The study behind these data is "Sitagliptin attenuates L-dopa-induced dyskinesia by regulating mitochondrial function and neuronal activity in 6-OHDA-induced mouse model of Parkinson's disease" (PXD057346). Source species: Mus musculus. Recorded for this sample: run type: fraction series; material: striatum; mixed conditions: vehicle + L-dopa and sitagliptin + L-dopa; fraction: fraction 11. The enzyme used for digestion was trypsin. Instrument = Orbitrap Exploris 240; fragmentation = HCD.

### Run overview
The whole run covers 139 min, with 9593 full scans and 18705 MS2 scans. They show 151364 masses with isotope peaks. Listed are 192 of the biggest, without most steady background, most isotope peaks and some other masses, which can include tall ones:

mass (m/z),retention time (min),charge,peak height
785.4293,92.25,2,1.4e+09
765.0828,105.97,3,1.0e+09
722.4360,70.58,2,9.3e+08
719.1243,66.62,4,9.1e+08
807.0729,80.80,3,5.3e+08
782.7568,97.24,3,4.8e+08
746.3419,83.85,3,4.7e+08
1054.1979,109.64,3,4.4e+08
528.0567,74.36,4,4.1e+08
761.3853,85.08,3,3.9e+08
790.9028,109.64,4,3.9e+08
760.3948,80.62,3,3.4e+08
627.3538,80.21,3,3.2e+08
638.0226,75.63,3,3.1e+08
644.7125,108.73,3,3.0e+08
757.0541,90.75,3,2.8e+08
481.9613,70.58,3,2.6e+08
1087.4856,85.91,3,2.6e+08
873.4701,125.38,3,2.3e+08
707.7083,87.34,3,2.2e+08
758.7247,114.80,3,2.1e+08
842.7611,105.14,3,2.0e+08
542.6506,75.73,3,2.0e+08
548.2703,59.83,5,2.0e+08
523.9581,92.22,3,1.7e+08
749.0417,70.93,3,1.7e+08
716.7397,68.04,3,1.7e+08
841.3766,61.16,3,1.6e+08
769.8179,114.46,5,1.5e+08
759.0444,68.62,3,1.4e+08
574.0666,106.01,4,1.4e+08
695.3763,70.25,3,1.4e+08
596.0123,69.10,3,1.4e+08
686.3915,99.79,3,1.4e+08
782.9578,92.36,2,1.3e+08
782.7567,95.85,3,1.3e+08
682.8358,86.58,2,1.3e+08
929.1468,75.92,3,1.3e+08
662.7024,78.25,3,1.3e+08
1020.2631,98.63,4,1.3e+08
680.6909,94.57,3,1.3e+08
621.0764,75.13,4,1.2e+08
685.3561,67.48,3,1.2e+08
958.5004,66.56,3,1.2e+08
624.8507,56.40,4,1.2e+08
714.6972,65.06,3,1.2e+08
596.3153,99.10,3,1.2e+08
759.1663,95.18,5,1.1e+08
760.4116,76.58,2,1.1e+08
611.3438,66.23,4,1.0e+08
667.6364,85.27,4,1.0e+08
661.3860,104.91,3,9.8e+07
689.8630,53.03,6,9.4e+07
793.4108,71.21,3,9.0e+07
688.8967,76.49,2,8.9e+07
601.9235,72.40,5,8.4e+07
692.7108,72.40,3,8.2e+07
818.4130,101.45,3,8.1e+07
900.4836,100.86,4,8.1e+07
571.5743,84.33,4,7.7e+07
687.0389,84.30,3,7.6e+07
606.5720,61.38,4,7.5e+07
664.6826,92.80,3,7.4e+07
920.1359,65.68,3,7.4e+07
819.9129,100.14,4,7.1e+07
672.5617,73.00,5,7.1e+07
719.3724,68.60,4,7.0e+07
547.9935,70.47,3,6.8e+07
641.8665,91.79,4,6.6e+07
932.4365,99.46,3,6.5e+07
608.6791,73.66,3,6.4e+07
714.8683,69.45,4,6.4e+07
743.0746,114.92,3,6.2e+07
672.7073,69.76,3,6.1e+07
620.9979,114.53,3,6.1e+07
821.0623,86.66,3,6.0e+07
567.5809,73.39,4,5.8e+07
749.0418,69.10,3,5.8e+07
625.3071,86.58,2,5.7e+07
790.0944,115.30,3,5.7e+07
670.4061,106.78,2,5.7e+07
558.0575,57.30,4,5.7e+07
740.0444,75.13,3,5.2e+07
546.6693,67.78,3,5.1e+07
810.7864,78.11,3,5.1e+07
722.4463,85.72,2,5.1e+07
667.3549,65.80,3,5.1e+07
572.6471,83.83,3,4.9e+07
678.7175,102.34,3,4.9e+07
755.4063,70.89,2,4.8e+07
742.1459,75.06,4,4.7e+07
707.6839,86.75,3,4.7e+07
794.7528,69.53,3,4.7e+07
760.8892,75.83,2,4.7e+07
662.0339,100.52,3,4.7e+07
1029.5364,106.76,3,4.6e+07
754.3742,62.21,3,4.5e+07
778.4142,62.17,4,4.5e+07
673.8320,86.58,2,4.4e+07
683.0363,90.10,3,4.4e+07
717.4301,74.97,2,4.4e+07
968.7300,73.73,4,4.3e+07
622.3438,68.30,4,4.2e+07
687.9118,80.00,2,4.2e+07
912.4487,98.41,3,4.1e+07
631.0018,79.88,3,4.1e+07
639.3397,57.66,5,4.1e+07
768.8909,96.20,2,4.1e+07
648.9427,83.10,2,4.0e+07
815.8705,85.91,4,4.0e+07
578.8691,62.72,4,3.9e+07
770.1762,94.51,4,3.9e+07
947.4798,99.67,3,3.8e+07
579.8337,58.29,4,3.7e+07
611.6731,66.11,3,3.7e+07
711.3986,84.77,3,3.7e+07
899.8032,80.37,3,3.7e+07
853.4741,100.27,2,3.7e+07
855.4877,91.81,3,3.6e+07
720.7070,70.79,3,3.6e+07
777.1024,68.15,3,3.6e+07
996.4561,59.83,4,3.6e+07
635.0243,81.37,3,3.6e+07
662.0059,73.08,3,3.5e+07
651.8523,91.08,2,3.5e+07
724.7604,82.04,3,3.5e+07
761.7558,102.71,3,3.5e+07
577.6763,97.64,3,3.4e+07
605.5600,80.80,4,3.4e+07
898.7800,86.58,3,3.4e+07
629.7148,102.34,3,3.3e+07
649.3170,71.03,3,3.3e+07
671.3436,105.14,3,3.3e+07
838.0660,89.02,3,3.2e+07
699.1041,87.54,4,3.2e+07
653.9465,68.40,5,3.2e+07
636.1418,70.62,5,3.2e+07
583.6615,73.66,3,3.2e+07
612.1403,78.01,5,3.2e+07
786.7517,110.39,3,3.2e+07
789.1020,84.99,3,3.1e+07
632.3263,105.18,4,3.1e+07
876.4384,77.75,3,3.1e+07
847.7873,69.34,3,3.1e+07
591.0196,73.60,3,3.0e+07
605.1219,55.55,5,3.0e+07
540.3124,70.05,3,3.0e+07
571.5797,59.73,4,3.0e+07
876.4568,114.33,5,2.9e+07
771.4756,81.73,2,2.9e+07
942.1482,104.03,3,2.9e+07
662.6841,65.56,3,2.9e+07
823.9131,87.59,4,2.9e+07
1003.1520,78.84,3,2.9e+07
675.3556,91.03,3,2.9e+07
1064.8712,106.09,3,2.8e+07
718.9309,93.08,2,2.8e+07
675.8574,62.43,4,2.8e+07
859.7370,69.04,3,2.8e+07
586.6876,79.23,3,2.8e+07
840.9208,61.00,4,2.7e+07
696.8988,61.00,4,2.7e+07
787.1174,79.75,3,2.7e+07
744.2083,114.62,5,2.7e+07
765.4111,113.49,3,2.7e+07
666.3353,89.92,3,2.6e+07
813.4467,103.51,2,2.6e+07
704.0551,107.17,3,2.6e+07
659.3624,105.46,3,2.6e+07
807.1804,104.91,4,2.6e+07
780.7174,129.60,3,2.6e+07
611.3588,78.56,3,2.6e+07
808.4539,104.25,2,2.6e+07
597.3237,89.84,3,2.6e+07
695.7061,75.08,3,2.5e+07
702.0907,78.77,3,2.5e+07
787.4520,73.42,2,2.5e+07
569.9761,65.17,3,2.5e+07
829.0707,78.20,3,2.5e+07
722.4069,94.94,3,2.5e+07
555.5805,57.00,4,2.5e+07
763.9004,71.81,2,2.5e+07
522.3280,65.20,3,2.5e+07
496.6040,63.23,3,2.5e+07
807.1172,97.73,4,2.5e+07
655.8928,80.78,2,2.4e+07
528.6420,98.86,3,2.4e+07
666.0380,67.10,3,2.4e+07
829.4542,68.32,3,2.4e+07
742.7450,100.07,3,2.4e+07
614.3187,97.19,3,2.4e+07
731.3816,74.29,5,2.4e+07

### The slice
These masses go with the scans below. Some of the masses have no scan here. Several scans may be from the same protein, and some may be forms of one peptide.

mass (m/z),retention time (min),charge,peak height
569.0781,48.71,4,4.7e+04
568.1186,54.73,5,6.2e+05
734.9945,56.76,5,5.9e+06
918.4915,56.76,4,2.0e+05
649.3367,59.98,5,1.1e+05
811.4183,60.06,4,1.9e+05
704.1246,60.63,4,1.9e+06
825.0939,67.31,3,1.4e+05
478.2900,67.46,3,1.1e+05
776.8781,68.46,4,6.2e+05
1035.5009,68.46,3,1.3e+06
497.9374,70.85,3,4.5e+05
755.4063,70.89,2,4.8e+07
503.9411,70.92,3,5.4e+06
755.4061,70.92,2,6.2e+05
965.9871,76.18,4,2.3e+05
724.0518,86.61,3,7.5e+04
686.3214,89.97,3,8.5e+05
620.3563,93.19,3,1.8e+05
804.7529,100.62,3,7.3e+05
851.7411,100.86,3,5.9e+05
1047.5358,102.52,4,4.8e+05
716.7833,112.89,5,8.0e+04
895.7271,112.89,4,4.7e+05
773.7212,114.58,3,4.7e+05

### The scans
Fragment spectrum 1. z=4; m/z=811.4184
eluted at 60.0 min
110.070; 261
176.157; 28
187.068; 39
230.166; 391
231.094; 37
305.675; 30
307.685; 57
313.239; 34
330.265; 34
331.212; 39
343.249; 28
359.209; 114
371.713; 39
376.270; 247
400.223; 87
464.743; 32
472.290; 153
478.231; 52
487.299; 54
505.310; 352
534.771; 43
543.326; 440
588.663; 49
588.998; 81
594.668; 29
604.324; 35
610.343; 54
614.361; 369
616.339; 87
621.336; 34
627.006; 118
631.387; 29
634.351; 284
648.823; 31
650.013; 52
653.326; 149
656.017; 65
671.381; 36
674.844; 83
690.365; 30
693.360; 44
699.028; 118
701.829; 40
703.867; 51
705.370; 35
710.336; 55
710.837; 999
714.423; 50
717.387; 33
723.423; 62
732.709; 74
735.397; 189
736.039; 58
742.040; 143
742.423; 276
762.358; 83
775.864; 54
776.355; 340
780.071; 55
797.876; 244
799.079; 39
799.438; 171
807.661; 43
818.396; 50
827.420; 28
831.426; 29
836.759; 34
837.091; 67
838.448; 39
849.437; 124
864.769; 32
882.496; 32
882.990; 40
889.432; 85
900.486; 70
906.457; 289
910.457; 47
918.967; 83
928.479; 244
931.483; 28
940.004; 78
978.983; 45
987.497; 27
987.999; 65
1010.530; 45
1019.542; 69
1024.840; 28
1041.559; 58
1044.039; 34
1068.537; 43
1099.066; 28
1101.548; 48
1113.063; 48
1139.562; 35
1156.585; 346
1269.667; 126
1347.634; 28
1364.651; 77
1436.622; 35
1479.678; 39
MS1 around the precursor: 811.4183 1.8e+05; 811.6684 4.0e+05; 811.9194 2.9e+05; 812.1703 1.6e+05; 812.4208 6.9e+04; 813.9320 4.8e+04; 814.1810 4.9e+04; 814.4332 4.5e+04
First choice: [TMT6plex]-ELAAQGELDLHK[TMT6plex]N[Deamidated]SEELGNTEEK[TMT6plex], 0.99
From: Dual specificity calcium/calmodulin-dependent 3',5'-cyclic nucleotide phosphodiesterase 1A (Pde1a, Q61481)
What each peak is: b3 at 543.326; whole tag at 230.166; b4 at 614.361; y2 at 505.310; b9 at 1156.585; y6 at 906.457; y3 at 634.351; b5 at 742.423; imm. H at 110.070; y1 at 376.270; b7 at 928.479; y4 at 735.397; b6 at 799.438; b2 at 472.290; b16^3 at 742.040; b10 at 1269.667; y5 at 849.437; b15^3 at 699.028; b13^3 at 627.006; b1 at 359.209; y3-18 at 616.339; y6-17 at 889.432; y12^2 at 918.967; b12^3 13C at 588.998; b13^2 at 940.004; y10 at 1364.651; a7 at 900.486; y7 at 1019.542; b19^3 13C at 837.091; b14^3 at 656.017; int(DLHK[TMT6plex]) at 723.423; b8 at 1041.559; int(HK[TMT6plex]N[Deamidated]) at 610.343; y2-18 at 487.299; b11^2 at 703.867; a5 at 714.423; b12^3 at 588.663; y15^2 at 1101.548; y12-17^2 at 910.457; y13-17^2 at 978.983; b12^2 13C at 882.990; y11 at 1479.678; a1 at 331.212; int(GE) at 187.068; int(TE) at 231.094; b9-17 at 1139.562; b19^3 at 836.759; y14^2 at 1044.039; y4-18 at 717.387; b12^2 at 882.496; y5-18 at 831.426; y10-17 at 1347.634; b13-17^2 at 931.483; y13^2 at 987.497

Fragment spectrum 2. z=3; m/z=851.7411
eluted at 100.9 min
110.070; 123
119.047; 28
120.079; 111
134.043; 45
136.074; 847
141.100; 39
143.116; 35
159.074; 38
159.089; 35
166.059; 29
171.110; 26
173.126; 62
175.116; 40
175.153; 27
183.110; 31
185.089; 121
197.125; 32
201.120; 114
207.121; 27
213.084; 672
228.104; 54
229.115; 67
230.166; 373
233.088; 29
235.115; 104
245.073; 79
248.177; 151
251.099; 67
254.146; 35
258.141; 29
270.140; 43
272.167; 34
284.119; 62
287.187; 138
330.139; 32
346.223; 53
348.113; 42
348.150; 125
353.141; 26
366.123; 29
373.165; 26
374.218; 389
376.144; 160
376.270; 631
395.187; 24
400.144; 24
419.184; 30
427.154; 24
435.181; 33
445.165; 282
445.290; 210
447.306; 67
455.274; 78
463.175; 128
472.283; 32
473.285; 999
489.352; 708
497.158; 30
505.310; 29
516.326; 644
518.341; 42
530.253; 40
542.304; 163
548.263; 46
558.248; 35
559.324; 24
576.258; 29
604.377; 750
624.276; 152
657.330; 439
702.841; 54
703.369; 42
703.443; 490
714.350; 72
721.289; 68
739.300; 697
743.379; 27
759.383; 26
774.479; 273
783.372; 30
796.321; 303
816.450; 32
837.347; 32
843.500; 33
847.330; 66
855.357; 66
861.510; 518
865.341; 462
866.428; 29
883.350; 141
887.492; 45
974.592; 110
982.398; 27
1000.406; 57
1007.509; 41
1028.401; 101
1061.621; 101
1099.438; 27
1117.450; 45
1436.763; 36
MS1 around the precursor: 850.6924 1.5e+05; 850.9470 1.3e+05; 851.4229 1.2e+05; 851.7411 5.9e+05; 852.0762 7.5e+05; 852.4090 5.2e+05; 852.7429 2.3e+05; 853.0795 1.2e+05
First choice: [TMT6plex]-GSVC[Trioxidation]DGSYAPDYSLSAVDLK[TMT6plex], 0.90
From: Dual specificity calcium/calmodulin-dependent 3',5'-cyclic nucleotide phosphodiesterase 1A (Pde1a, Q61481)
What each peak is: b3 at 473.285; imm. Y at 136.074; y3 at 604.377; y2 at 489.352; b5 at 739.300; int(PD) at 213.084; y1 at 376.270; y6 at 861.510; y4 at 703.443; b7-18 at 865.341; b2 at 374.218; whole tag at 230.166; b6 at 796.321; y5 at 774.479; a3 at 445.290; int(PDY) at 376.144; b4 at 624.276; b7 at 883.350; b1 at 287.187; int(PDYS) at 463.175; int(PD-28) at 185.089; int(SL) at 201.120; y7 at 974.592; b8-18 at 1028.401; y8 at 1061.621; b3-18 at 455.274; b5-18 at 721.289; int(DL) at 229.115; int(SY) at 251.099; a7 at 855.357; int(SL-28) at 173.126; int(APD) at 284.119; a2 at 346.223; b9 at 1117.450; int(DYS-18) at 348.113; int(SA) at 159.074; y11 at 1436.763; int(AV-28) at 143.116; y6-18 at 843.500; int(SL-18) at 183.110; int(SYAP) at 419.184; int(SY-18) at 233.088; int(SAV) at 258.141; int(PDYSL) at 576.258; int(DYS) at 366.123; b9-18 at 1099.438; int(SAVD) at 373.165; int(AV) at 171.110

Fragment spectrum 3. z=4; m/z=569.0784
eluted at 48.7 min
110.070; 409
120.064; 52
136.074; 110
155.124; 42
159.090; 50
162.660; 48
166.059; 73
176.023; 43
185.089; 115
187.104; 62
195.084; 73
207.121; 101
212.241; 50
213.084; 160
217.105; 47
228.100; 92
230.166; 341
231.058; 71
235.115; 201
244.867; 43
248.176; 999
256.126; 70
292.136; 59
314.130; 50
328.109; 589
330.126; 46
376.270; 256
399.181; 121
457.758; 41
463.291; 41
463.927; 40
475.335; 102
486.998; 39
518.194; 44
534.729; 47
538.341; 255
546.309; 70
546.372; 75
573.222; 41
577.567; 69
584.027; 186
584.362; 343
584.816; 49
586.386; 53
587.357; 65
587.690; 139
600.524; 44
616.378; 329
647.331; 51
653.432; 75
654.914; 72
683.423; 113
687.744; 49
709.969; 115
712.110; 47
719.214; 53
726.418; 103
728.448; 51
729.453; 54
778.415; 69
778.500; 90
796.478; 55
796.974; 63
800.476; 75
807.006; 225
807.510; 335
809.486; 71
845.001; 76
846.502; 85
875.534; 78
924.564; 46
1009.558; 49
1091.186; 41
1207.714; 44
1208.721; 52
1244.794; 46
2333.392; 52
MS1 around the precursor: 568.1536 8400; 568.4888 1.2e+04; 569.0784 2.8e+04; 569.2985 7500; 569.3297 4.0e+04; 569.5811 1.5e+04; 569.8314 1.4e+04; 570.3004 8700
First choice: not identified

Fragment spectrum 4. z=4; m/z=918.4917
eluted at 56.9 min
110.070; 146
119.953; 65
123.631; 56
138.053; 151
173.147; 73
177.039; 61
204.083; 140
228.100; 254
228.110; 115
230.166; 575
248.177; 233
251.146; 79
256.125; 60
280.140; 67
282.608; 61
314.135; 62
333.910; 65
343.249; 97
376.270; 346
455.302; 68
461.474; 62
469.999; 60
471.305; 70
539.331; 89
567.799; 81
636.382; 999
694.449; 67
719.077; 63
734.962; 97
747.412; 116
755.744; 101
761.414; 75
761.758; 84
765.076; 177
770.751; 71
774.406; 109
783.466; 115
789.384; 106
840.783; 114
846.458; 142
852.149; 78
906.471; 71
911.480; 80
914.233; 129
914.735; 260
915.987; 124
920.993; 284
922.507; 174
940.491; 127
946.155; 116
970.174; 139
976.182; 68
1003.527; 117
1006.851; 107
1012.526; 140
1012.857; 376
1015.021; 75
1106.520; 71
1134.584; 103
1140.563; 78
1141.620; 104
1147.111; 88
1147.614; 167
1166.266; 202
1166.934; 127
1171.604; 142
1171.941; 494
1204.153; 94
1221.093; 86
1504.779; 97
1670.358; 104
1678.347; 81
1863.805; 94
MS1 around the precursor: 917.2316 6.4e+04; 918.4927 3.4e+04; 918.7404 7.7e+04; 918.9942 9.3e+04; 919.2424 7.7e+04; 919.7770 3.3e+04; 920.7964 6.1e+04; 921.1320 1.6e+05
First choice: [TMT6plex]-LQK[TMT6plex]PNAAIRDC[Carbamidomethyl]DRAIEINPDSAQPYK[TMT6plex], 0.90
From: Hsc70-interacting protein (St13, Q99L47)
What each peak is: y3 at 636.382; whole tag at 230.166; b23^3 13C at 1012.857; y1 at 376.270; b12^2 at 920.993; y6 at 922.507; b16-17^2 13C at 1147.614; b18^3 at 846.458; b23^3 at 1012.526; p-17^4 at 914.233; y14^2 at 915.987; y4-17 at 747.412; b21^3 at 946.155; b10^2 at 783.466; y8 at 1134.584; b1 at 343.249; y2 at 539.331; b16-17^2 at 1147.111; y8^2 at 567.799; b16^3 at 770.751; b2 at 471.305

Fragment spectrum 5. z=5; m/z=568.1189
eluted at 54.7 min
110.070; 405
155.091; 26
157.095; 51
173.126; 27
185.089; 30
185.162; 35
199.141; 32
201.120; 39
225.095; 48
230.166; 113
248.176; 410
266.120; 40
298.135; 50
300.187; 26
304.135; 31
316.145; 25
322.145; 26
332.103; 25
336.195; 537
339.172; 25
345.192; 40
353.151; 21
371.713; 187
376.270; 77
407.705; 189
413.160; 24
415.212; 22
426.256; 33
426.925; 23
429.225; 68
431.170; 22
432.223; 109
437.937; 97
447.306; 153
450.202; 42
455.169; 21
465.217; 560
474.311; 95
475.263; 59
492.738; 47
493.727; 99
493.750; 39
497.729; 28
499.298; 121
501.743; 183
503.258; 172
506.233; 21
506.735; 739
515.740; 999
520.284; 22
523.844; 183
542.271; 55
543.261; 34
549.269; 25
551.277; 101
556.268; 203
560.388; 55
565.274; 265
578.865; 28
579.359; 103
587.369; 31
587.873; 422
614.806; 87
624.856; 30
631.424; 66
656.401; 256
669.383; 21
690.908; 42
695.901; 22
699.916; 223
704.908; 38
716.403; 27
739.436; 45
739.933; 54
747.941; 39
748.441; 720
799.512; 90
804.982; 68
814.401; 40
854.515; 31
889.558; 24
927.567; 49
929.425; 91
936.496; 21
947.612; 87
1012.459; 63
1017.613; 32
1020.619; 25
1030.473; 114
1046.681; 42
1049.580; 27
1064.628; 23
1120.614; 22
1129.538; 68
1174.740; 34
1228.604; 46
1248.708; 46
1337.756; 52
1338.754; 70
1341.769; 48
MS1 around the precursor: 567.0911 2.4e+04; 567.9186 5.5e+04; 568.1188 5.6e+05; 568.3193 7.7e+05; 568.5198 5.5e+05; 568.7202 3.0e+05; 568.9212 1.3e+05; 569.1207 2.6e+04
First choice: no reliable match

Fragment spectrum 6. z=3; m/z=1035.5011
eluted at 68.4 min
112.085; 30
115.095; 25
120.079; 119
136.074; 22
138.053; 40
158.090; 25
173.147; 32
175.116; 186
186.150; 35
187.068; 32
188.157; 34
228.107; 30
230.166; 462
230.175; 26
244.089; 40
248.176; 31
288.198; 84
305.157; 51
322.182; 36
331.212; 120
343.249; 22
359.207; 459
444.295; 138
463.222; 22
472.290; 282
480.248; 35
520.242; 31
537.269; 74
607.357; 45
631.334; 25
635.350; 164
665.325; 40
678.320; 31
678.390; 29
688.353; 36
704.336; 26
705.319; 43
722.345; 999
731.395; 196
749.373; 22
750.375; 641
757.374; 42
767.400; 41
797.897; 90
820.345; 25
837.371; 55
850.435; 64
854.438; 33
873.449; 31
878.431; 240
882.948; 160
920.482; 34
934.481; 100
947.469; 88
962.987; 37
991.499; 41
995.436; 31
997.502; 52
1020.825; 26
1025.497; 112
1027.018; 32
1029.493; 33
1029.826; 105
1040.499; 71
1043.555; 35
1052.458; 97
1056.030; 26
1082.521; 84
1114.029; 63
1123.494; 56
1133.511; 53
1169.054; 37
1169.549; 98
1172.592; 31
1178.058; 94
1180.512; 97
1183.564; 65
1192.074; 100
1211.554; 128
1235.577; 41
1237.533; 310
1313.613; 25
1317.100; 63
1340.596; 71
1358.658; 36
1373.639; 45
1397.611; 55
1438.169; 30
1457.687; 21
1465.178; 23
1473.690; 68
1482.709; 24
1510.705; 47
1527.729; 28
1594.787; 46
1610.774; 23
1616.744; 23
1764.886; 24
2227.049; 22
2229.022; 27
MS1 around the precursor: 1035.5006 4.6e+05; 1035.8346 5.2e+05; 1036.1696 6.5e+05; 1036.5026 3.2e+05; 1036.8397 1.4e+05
First choice: [TMT6plex]-EIYDQFGEEGLK[TMT6plex]GGAGGTDGQGGTFR, 0.99
From: DnaJ homolog subfamily B member 4 (Dnajb4, Q9D832)
What each peak is: y7 at 722.345; b4 at 750.375; whole tag at 230.166; b1 at 359.207; y14 at 1237.533; b2 at 472.290; b5 at 878.431; y1 at 175.116; b3 at 635.350; y17^2 at 882.948; a2 at 444.295; b8 at 1211.554; a1 at 331.212; imm. F at 120.079; b6 at 1025.497; p-17^3 at 1029.826; b12^2 at 934.481; b19^2 at 1192.074; y22-17^2 at 1169.549; y13 at 1180.512; y11 at 1052.458; y22^2 at 1178.058; y15^2 at 797.897; y18^2 at 947.469; b7 at 1082.521; y5 at 537.269; y20^2 at 1040.499; b9 at 1340.596; b19-17^2 at 1183.564; a5 at 850.435; y21^2 at 1114.029; y24^2 at 1317.100; y12 at 1123.494; b10 at 1397.611; y8 at 837.371; a6 at 997.502; y2-17 at 305.157; b11 at 1510.705; y15 at 1594.787; y25^2 at 1373.639; a3 at 607.357; y7-17 at 705.319; b14^2 at 991.499; y23^2 at 1235.577; int(DQ) at 244.089; y6 at 665.325; y22-18^2 at 1169.054; b13^2 at 962.987; y2 at 322.182; y4 at 480.248; y16^2 at 854.438; p-18^3 at 1029.493; int(GE) at 187.068; b15^2 at 1027.018; y5-17 at 520.242; y10 at 995.436; imm. R-17 at 112.085; y7-18 at 704.336; y1-17 at 158.090; y8-17 at 820.345; y17 at 1764.886; a11 at 1482.709; imm. Y at 136.074; y4-17 at 463.222; y21 at 2227.049

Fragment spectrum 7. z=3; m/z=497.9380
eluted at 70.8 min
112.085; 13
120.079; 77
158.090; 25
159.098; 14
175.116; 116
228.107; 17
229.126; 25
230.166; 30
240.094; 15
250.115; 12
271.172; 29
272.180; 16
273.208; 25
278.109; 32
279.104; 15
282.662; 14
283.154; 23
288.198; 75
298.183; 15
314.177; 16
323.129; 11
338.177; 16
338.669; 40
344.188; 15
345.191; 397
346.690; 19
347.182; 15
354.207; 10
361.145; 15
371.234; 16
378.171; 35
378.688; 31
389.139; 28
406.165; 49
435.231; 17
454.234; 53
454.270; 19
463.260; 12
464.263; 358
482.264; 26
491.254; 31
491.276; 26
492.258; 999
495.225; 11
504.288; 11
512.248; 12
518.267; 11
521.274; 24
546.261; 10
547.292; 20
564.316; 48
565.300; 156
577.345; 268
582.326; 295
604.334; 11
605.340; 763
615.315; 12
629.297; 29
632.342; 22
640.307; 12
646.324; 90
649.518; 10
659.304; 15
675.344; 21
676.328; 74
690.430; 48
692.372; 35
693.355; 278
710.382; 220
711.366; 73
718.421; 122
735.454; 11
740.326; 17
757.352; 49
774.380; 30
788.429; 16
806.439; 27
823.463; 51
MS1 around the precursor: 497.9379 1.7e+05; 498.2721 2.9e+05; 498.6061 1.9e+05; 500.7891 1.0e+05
First choice: [TMT6plex]-DFLLQQT[Dehydrated]M[Oxidation]LR, 0.90
From: Lactoylglutathione lyase (Glo1, Q9CPU0)
What each peak is: b2 at 492.258; b3 at 605.340; b1 at 345.191; a2 at 464.263; y5-64 at 582.326; a3 at 577.345; y6-64 at 710.382; y9-18^2 at 565.300; b4 at 718.421; y1 at 175.116; y5 at 646.324; imm. F at 120.079; y2 at 288.198; y7-64 at 823.463; y6-17 at 757.352; a4 at 690.430; y6-18^2 at 378.688; y6 at 774.380; whole tag at 230.166; y2-17 at 271.172; y5-17 at 629.297; y1-17 at 158.090; y4-64 at 454.270; y3 at 435.231; y3-64 at 371.234; imm. R-17 at 112.085; y4 at 518.267

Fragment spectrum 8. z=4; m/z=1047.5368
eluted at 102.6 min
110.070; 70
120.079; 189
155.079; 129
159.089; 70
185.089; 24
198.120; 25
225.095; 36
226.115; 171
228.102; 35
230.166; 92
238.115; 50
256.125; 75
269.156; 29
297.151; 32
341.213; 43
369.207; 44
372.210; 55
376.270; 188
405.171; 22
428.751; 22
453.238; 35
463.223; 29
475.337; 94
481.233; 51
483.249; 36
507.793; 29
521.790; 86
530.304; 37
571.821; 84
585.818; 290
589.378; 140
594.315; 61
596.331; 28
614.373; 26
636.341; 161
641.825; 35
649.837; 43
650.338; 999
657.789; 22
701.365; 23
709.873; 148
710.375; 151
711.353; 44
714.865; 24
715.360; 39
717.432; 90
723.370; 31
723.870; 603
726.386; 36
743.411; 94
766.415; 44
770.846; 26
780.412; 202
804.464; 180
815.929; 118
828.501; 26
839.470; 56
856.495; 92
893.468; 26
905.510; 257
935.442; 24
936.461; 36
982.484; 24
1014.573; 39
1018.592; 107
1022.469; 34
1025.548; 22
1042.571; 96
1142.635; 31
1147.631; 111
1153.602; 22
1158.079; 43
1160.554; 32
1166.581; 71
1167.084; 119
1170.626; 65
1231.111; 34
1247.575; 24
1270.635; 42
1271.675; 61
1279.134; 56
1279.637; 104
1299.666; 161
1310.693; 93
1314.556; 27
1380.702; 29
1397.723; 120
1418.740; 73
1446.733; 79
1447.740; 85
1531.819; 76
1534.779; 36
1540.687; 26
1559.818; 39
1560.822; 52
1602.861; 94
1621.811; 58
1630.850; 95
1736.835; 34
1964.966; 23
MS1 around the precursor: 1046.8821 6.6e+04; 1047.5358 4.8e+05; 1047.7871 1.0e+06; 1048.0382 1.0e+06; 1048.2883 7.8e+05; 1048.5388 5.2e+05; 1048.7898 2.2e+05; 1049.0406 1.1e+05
First choice: [TMT6plex]-RVEEIWQEFLAPGAPSAINLDSHSYEITSQNVK[TMT6plex], 0.99
From: Regulator of G-protein signaling 6 (Rgs6, Q9Z2H2)
What each peak is: b8^2 at 650.338; b9^2 at 723.870; b7^2 at 585.818; y6 at 905.510; b10^2 at 780.412; imm. F at 120.079; y1 at 376.270; y5 at 804.464; int(APG) at 226.115; b8 at 1299.666; y3 at 589.378; int(PG) at 155.079; y10 at 1397.723; y19^2 13C at 1167.084; b11^2 at 815.929; y8 at 1147.631; y7 at 1018.592; y22^2 13C at 1279.637; b6 at 1042.571; b11 at 1630.850; y2 at 475.337; b4 at 743.411; a11 at 1602.861; y9 at 1310.693; whole tag at 230.166; b5 at 856.495; y4 at 717.432; b6^2 at 521.790; b9 13C at 1447.740; b9 at 1446.733; a10 at 1531.819; int(APS) at 256.125; a9 at 1418.740; y19^2 at 1166.581; imm. W at 159.089; imm. H at 110.070; b7 at 1170.626; a8 at 1271.675; y12 at 1621.811; y22^2 at 1279.134; b5-17 at 839.470; b4^2 at 372.210; b10 13C at 1560.822; int(PGAPSA) at 481.233; int(APS-18) at 238.115; int(PSAI) at 369.207; int(INL) at 341.213; y19-17^2 at 1158.079; y22-17^2 at 1270.635; a6 at 1014.573; b9-17^2 at 715.360; b10 at 1559.818; y11 at 1534.779; int(SH) at 225.095; b4-17 at 726.386; int(PSAIN) at 483.249; b8-17^2 at 641.825; y13 at 1736.835; int(APGA) at 297.151; a7 at 1142.635; y10-17 at 1380.702; int(PSAINL) at 596.331; a5 at 828.501; b3 at 614.373; y15^2 at 982.484; b9-18^2 at 714.865; int(PS) at 185.089; b6-17 at 1025.548; int(QEF) at 405.171; b7-17 at 1153.602; b5^2 at 428.751

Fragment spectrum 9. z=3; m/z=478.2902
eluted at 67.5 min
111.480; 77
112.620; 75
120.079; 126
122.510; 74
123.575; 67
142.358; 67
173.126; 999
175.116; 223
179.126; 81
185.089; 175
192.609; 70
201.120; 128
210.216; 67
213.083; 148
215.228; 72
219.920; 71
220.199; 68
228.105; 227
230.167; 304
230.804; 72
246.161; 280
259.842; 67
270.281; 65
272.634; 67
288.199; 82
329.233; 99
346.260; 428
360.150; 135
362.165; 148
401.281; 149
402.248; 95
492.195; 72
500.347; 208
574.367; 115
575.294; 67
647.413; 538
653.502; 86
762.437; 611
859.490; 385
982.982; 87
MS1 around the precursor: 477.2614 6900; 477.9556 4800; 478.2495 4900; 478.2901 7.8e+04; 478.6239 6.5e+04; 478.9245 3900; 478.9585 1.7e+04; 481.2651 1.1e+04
First choice: no reliable match

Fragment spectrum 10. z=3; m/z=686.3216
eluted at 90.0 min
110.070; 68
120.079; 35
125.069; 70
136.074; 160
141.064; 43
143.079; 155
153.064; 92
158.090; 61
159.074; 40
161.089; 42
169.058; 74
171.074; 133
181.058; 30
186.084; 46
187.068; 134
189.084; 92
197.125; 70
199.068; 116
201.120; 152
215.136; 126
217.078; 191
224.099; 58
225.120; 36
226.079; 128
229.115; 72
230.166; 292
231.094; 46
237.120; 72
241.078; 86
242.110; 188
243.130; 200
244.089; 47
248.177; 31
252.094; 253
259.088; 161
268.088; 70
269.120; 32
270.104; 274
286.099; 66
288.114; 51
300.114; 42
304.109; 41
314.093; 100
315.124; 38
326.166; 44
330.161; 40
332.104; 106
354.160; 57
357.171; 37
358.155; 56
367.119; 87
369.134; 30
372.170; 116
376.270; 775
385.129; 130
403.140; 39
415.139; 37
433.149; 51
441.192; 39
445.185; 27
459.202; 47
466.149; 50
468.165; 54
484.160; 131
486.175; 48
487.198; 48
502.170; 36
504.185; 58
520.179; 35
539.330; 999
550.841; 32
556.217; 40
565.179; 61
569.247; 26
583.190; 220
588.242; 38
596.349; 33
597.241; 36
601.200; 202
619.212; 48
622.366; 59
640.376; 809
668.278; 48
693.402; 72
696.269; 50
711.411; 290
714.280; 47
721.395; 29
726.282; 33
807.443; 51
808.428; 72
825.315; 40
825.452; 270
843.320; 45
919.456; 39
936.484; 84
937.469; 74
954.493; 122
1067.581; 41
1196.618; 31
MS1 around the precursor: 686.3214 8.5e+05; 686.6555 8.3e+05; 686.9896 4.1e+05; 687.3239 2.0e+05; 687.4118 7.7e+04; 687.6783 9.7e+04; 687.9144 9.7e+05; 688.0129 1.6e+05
First choice: [Acetyl]-GSTDTDIEELENATYK[TMT6plex], 0.99
From: Dual specificity calcium/calmodulin-dependent 3',5'-cyclic nucleotide phosphodiesterase 1A (Pde1a, Q61481)
What each peak is: y2 at 539.330; y3 at 640.376; y1 at 376.270; whole tag at 230.166; y4 at 711.411; b3-18 at 270.104; y5 at 825.452; b6-18 at 601.200; int(IE) at 243.130; int(TD) at 217.078; int(EE) at 259.088; imm. Y at 136.074; int(DI-28) at 201.120; b2 at 187.068; int(ST-18) at 171.074; b4-18 at 385.129; int(EN-18) at 226.079; int(IE-28) at 215.136; y6 at 954.493; int(TD-18) at 199.068; int(IEE) at 372.170; int(DTD) at 332.104; int(DTD-18) at 314.093; int(ST) at 189.084; int(EE-18) at 241.078; y6-18 at 936.484; y6-17 at 937.469; b2-18 at 169.058; y4-18 at 693.402; y5-17 at 808.428; int(DI) at 229.115; int(STD-18) at 286.099; int(NA-28) at 158.090; y3-18 at 622.366; b5 at 504.185; int(IEE-18) at 354.160; int(DIE) at 358.155; y5-18 at 807.443; b3 at 288.114; int(TDTD) at 433.149; b6 at 619.212; b5-18 at 486.175; int(DIEE) at 487.198; int(EN) at 244.089; b7-18 at 714.280; int(TDIE) at 459.202; int(NA) at 186.084; int(EE-28) at 231.094; b8-18 at 843.320; int(ST-28) at 161.089; int(STD) at 304.109; y7 at 1067.581; int(TDI) at 330.161; a2 at 159.074; b4 at 403.140; int(ENA) at 315.124; int(LEN) at 357.171; int(IE-18) at 225.120; y8 at 1196.618; int(DTDI) at 445.185

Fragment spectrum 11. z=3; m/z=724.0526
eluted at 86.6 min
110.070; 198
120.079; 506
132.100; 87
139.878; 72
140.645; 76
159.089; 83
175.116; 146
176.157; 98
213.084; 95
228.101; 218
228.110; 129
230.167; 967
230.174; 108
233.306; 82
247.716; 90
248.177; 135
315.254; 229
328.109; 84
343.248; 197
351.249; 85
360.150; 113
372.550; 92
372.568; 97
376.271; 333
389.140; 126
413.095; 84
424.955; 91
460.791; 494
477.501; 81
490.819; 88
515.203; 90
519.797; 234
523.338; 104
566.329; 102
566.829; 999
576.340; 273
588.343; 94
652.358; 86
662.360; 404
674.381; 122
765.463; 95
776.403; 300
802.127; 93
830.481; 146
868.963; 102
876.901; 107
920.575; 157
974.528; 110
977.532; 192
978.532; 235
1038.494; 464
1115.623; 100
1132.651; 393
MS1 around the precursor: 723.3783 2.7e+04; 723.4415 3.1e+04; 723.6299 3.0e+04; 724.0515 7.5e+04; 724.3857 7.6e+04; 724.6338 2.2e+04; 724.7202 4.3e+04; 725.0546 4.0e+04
First choice: [TMT6plex]-IFGDNFDPDFIK[TMT6plex]QR, 0.90
From: Serine/threonine-protein kinase Sgk3 (Sgk3, Q9ERE3)
What each peak is: y7^2 at 566.829; whole tag at 230.167; imm. F at 120.079; y5^2 at 460.791; b7 at 1038.494; b4 at 662.360; y7 at 1132.651; b5 at 776.403; a1 at 315.254; b1 at 343.248; y5 at 920.575; int(PDFIK[TMT6plex]) at 830.481; y1 at 175.116; int(FDP) at 360.150; y7-17 at 1115.623; int(DP) at 213.084; int(DPD) at 328.109

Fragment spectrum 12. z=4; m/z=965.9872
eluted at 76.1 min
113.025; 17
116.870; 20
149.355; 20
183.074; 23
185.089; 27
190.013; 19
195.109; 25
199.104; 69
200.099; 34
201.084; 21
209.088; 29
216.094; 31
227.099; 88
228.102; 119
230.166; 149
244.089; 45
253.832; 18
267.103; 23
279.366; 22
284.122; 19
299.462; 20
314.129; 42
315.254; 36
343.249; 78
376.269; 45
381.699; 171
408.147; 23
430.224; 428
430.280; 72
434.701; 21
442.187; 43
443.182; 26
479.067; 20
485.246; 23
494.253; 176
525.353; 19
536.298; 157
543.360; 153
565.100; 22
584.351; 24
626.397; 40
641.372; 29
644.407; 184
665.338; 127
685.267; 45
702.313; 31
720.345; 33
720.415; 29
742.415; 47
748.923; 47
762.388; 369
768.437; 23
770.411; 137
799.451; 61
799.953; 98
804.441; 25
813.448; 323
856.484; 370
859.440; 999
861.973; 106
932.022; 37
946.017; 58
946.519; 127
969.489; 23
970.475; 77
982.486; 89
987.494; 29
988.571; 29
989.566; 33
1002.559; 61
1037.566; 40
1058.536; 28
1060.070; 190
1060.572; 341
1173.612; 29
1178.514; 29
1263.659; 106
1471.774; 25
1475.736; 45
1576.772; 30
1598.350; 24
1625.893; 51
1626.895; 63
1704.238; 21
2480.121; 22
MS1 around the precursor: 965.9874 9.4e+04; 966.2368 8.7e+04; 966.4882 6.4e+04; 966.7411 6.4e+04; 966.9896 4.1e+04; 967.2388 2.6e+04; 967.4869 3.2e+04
First choice: [TMT6plex]-LSLTPDPEK[TMT6plex]GEPPALDPESQGGEAQPPEC[Carbamidomethyl]K[TMT6plex], 0.99
From: FK506-binding protein 15 (Fkbp15, Q6P9Q6)
What each peak is: y5 at 859.440; y5^2 at 430.224; b6 at 856.484; y4 at 762.388; b16^2 13C at 1060.572; b11^2 at 813.448; b16^2 at 1060.070; b4 at 644.407; y6^2 at 494.253; y4^2 at 381.699; y2 at 536.298; b3 at 543.360; whole tag at 230.166; int(PEK[TMT6plex]GE) at 770.411; b14^2 13C at 946.519; y3 at 665.338; b12^2 at 861.973; int(PE) at 227.099; b1 at 343.249; y6-17 at 970.475; b2 at 430.280; int(TP) at 199.104; b11 13C at 1626.895; b15^2 at 1002.559; b14^2 at 946.017; b11 at 1625.893; b10^2 at 748.923; int(GGE) at 244.089; y1 at 376.269; int(PESQ) at 442.187; int(TPD) at 314.129; b4-18 at 626.397; a1 at 315.254; int(AQ) at 200.099; int(SQ) at 216.094; int(PE-18) at 209.088; b9^2 at 720.415; int(PEK[TMT6plex]G) at 641.372; y6 at 987.494; y7 at 1058.536; b11-18^2 at 804.441; int(PP) at 195.109; int(PEK[TMT6plex]) at 584.351; y6-18^2 at 485.246; y6-18 at 969.489; int(EA-18) at 183.074; int(EA) at 201.084; int(GEP) at 284.122; b3-18 at 525.353

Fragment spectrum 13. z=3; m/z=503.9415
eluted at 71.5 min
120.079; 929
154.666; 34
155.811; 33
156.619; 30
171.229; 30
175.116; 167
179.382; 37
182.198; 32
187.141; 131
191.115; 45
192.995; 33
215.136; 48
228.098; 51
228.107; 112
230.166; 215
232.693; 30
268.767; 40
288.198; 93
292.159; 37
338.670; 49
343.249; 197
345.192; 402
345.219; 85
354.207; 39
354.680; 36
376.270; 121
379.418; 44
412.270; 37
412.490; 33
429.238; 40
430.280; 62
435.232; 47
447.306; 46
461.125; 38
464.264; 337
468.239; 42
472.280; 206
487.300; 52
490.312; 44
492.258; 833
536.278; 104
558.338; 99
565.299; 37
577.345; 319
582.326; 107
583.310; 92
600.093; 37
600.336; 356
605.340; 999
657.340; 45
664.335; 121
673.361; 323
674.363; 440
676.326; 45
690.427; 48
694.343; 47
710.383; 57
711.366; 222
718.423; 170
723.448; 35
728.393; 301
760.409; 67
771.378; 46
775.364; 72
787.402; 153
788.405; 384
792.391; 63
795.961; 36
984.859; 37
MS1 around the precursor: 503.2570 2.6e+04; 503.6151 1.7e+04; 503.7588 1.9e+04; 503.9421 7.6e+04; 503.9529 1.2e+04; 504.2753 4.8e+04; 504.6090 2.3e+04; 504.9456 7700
Against scan 7, this peptide measures about 18.01 Da heavier. Recurring here: scan 7's b1, b2, b3, b4, y1, y2 and y3. Moved by the same mass: that scan's y4 to 536.278, y5 to 664.335, y6 to 792.391.
First choice: [TMT6plex]-DFLLQQTM[Oxidation]LR, 0.99
From: Lactoylglutathione lyase (Glo1, Q9CPU0)
What each peak is: b3 at 605.340; imm. F at 120.079; b2 at 492.258; b1 at 345.192; y5-64 at 600.336; a2 at 464.264; a3 at 577.345; y6-64 at 728.393; whole tag at 230.166; y4-64 at 472.280; b4 at 718.423; y1 at 175.116; y5 at 664.335; y4 at 536.278; y2 at 288.198; y9^2 at 583.310; y6-17 at 775.364; y6 at 792.391; a4 at 690.427; y3 at 435.232

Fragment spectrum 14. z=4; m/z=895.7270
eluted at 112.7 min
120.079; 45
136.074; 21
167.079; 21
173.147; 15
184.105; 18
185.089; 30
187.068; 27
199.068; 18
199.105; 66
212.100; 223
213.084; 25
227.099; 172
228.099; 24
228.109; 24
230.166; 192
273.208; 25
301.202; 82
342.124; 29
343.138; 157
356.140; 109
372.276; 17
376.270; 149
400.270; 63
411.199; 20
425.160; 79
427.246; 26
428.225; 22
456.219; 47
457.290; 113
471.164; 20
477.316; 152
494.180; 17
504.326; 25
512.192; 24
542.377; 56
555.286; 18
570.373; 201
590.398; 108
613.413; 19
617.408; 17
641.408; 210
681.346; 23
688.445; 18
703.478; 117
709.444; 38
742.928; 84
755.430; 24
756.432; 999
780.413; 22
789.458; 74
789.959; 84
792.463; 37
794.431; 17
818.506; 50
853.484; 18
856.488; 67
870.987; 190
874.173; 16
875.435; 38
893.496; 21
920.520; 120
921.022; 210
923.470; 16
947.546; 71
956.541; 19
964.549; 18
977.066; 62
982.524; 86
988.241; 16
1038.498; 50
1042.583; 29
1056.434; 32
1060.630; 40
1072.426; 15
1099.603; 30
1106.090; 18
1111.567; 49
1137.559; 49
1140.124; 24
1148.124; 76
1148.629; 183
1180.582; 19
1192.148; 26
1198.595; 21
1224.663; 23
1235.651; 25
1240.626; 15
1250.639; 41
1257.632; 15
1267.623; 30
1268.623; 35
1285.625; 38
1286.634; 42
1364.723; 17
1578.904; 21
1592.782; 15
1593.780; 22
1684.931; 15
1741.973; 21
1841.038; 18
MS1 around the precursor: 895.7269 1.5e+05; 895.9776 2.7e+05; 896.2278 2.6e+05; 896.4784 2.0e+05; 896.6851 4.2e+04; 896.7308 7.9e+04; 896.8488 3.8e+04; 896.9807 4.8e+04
First choice: [TMT6plex]-AVGIADPEESSPNMIVYC[Carbamidomethyl]K[TMT6plex]IEDIITK[TMT6plex], 0.99
From: Regulator of G-protein signaling 6 (Rgs6, Q9Z2H2)
What each peak is: b6 at 756.432; int(PN) at 212.100; y11^2 13C at 921.022; b5 at 641.408; b4 at 570.373; whole tag at 230.166; y10^2 at 870.987; y15^2 13C at 1148.629; int(PE) at 227.099; int(PNM) at 343.138; y2 at 477.316; y1 at 376.270; y11^2 at 920.520; y4 at 703.478; b3 at 457.290; int(PEE) at 356.140; y3 at 590.398; b8 at 982.524; y9^2 13C at 789.959; b1 at 301.202; y15^2 at 1148.124; y9^2 at 789.458; y6 at 947.546; int(PE-28) at 199.105; b2 at 400.270; y12^2 at 977.066; a4 at 542.377; y5 at 818.506; b9 at 1111.567; int(PNMI) at 456.219; b11 13C at 1286.634; y7 at 1060.630; b11 at 1285.625; y8^2 at 709.444; b11-18 13C at 1268.623; b11-18 at 1267.623; int(SP) at 185.089; y14^2 at 1099.603; y13^2 at 1042.583; int(DPE) at 342.124; int(AD) at 187.068; a1 at 273.208; int(DP) at 213.084; int(YC[Carbamidomethyl]K[TMT6plex]) at 681.346; int(VYC[Carbamidomethyl]K[TMT6plex]) at 780.413; int(SP-18) at 167.079; b10 at 1198.595; imm. Y at 136.074; int(DPEE) at 471.164; b10-18 at 1180.582; a5 at 613.413; int(PNMIV) at 555.286; int(PN-28) at 184.105; b7 at 853.484; int(YC[Carbamidomethyl]K[TMT6plex]I) at 794.431; a2 at 372.276; a11 at 1257.632

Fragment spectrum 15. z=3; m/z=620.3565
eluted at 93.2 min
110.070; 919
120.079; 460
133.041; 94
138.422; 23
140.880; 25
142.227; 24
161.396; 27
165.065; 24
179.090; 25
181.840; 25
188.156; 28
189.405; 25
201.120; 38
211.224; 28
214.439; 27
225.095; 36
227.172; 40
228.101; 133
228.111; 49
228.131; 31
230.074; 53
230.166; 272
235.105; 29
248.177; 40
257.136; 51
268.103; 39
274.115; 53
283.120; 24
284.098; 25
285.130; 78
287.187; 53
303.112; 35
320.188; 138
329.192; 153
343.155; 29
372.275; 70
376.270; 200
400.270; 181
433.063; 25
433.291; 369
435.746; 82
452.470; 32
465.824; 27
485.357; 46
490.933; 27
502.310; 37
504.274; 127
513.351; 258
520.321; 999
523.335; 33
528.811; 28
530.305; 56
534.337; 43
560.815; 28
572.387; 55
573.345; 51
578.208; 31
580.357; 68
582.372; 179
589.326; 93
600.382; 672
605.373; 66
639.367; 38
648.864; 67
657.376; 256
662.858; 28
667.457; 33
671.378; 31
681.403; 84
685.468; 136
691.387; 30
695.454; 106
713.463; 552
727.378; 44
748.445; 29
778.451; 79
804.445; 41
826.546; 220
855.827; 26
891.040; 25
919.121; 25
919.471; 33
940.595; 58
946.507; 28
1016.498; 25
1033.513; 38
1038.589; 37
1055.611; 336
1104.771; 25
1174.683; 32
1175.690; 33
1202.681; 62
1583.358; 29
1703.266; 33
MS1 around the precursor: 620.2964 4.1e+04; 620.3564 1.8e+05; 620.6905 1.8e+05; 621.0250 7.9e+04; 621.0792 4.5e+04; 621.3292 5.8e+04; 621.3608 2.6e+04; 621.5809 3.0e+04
First choice: [TMT6plex]-GLLSLLNDFHSGK[TMT6plex], 0.99
From: Coiled-coil domain containing 28A (Ccdc28a, Q8CEI3)
What each peak is: y3 at 520.321; imm. H at 110.070; b4 at 600.382; b5 at 713.463; imm. F at 120.079; y2 at 433.291; b8 at 1055.611; whole tag at 230.166; b3 at 513.351; y4 at 657.376; b6 at 826.546; y1 at 376.270; b2 at 400.270; b4-18 at 582.372; y4^2 at 329.192; y4-18^2 at 320.188; a5 at 685.468; b5-18 at 695.454; int(FH) at 285.130; a2 at 372.275; b9 at 1202.681; b7 at 940.595; a4 at 572.387; b1 at 287.187; int(ND) at 230.074; int(FH-28) at 257.136; a3 at 485.357; y5 at 804.445; int(LL) at 227.172; y4-18 at 639.367; y7 at 1033.513; int(LS) at 201.120; b8-17 at 1038.589; y3-18 at 502.310; int(HS) at 225.095; y6 at 919.471; a9 13C at 1175.690; a9 at 1174.683; int(LN) at 228.131; int(LND) at 343.155

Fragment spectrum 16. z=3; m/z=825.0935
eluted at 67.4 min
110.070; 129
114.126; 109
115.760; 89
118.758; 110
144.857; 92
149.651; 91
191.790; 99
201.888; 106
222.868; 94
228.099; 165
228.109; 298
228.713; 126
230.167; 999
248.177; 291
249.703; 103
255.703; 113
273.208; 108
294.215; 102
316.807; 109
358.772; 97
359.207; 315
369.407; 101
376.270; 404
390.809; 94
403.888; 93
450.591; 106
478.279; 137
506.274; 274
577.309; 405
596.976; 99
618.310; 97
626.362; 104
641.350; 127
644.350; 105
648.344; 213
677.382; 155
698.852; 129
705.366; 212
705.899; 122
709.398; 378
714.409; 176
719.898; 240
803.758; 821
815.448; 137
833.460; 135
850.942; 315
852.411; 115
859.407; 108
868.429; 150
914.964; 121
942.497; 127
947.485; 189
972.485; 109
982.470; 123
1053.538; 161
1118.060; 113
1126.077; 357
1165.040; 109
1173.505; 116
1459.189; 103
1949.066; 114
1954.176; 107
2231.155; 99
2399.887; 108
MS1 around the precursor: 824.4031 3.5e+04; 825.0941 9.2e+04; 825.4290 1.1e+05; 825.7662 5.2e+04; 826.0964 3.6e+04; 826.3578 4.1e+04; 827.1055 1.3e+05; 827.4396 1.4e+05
First choice: [TMT6plex]-EFAAGYNVK[TMT6plex]FDM[Oxidation]YSK[TMT6plex], 0.99
From: Phospholipid hydroperoxide glutathione peroxidase GPX4 (Gpx4, O70325)
What each peak is: whole tag at 230.167; p-64^3 at 803.758; b3 at 577.309; y1 at 376.270; y4-64 at 709.398; b1 at 359.207; b11^2 at 850.942; b2 at 506.274; b9^2 at 719.898; b4 at 648.344; b5 at 705.366; b6 at 868.429; a2 at 478.279; b7 at 982.470; y3 at 626.362

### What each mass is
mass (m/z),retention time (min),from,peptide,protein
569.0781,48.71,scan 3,unknown,-
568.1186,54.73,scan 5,unknown,-
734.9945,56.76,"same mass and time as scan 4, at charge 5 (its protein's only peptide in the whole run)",[TMT6plex]-LQK[TMT6plex]PNAAIRDC[Carbamidomethyl]DRAIEINPDSAQPYK[TMT6plex],St13 (rests on one peptide)
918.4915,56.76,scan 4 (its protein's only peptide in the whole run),[TMT6plex]-LQK[TMT6plex]PNAAIRDC[Carbamidomethyl]DRAIEINPDSAQPYK[TMT6plex],St13 (rests on one peptide)
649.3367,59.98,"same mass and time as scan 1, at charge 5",[TMT6plex]-ELAAQGELDLHK[TMT6plex]N[Deamidated]SEELGNTEEK[TMT6plex],Pde1a
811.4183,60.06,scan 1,[TMT6plex]-ELAAQGELDLHK[TMT6plex]N[Deamidated]SEELGNTEEK[TMT6plex],Pde1a
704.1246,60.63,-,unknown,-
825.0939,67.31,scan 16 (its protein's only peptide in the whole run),[TMT6plex]-EFAAGYNVK[TMT6plex]FDM[Oxidation]YSK[TMT6plex],Gpx4 (rests on one peptide)
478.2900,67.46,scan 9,unknown,-
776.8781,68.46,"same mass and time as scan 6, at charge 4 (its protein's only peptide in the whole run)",[TMT6plex]-EIYDQFGEEGLK[TMT6plex]GGAGGTDGQGGTFR,Dnajb4 (rests on one peptide)
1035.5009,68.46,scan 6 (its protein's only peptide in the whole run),[TMT6plex]-EIYDQFGEEGLK[TMT6plex]GGAGGTDGQGGTFR,Dnajb4 (rests on one peptide)
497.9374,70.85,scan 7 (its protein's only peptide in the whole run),[TMT6plex]-DFLLQQT[Dehydrated]M[Oxidation]LR,Glo1 (rests on one peptide)
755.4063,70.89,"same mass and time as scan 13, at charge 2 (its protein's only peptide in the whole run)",[TMT6plex]-DFLLQQTM[Oxidation]LR,Glo1 (rests on one peptide)
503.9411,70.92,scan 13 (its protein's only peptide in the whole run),[TMT6plex]-DFLLQQTM[Oxidation]LR,Glo1 (rests on one peptide)
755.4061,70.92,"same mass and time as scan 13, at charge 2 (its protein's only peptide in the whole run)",[TMT6plex]-DFLLQQTM[Oxidation]LR,Glo1 (rests on one peptide)
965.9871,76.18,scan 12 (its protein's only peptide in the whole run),[TMT6plex]-LSLTPDPEK[TMT6plex]GEPPALDPESQGGEAQPPEC[Carbamidomethyl]K[TMT6plex],Fkbp15 (rests on one peptide)
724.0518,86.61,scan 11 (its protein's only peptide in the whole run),[TMT6plex]-IFGDNFDPDFIK[TMT6plex]QR,Sgk3 (rests on one peptide)
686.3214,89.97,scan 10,[Acetyl]-GSTDTDIEELENATYK[TMT6plex],Pde1a
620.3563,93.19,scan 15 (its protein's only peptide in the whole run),[TMT6plex]-GLLSLLNDFHSGK[TMT6plex],Ccdc28a (rests on one peptide)
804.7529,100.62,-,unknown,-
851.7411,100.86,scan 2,[TMT6plex]-GSVC[Trioxidation]DGSYAPDYSLSAVDLK[TMT6plex],Pde1a
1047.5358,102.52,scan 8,[TMT6plex]-RVEEIWQEFLAPGAPSAINLDSHSYEITSQNVK[TMT6plex],Rgs6
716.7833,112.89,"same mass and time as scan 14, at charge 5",[TMT6plex]-AVGIADPEESSPNMIVYC[Carbamidomethyl]K[TMT6plex]IEDIITK[TMT6plex],Rgs6
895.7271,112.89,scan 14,[TMT6plex]-AVGIADPEESSPNMIVYC[Carbamidomethyl]K[TMT6plex]IEDIITK[TMT6plex],Rgs6
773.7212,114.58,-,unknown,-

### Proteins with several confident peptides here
- Scans 1, 2 and 10: 3 peptides of Dual specificity calcium/calmodulin-dependent 3',5'-cyclic nucleotide phosphodiesterase 1A (Pde1a, Q61481). These scans cover residues 2-17, 479-498 and 517-539 of its 545 residues.
- Scans 8 and 14: 2 peptides of Regulator of G-protein signaling 6 (Rgs6, Q9Z2H2). These scans cover residues 10-35 and 383-415 of its 472 residues.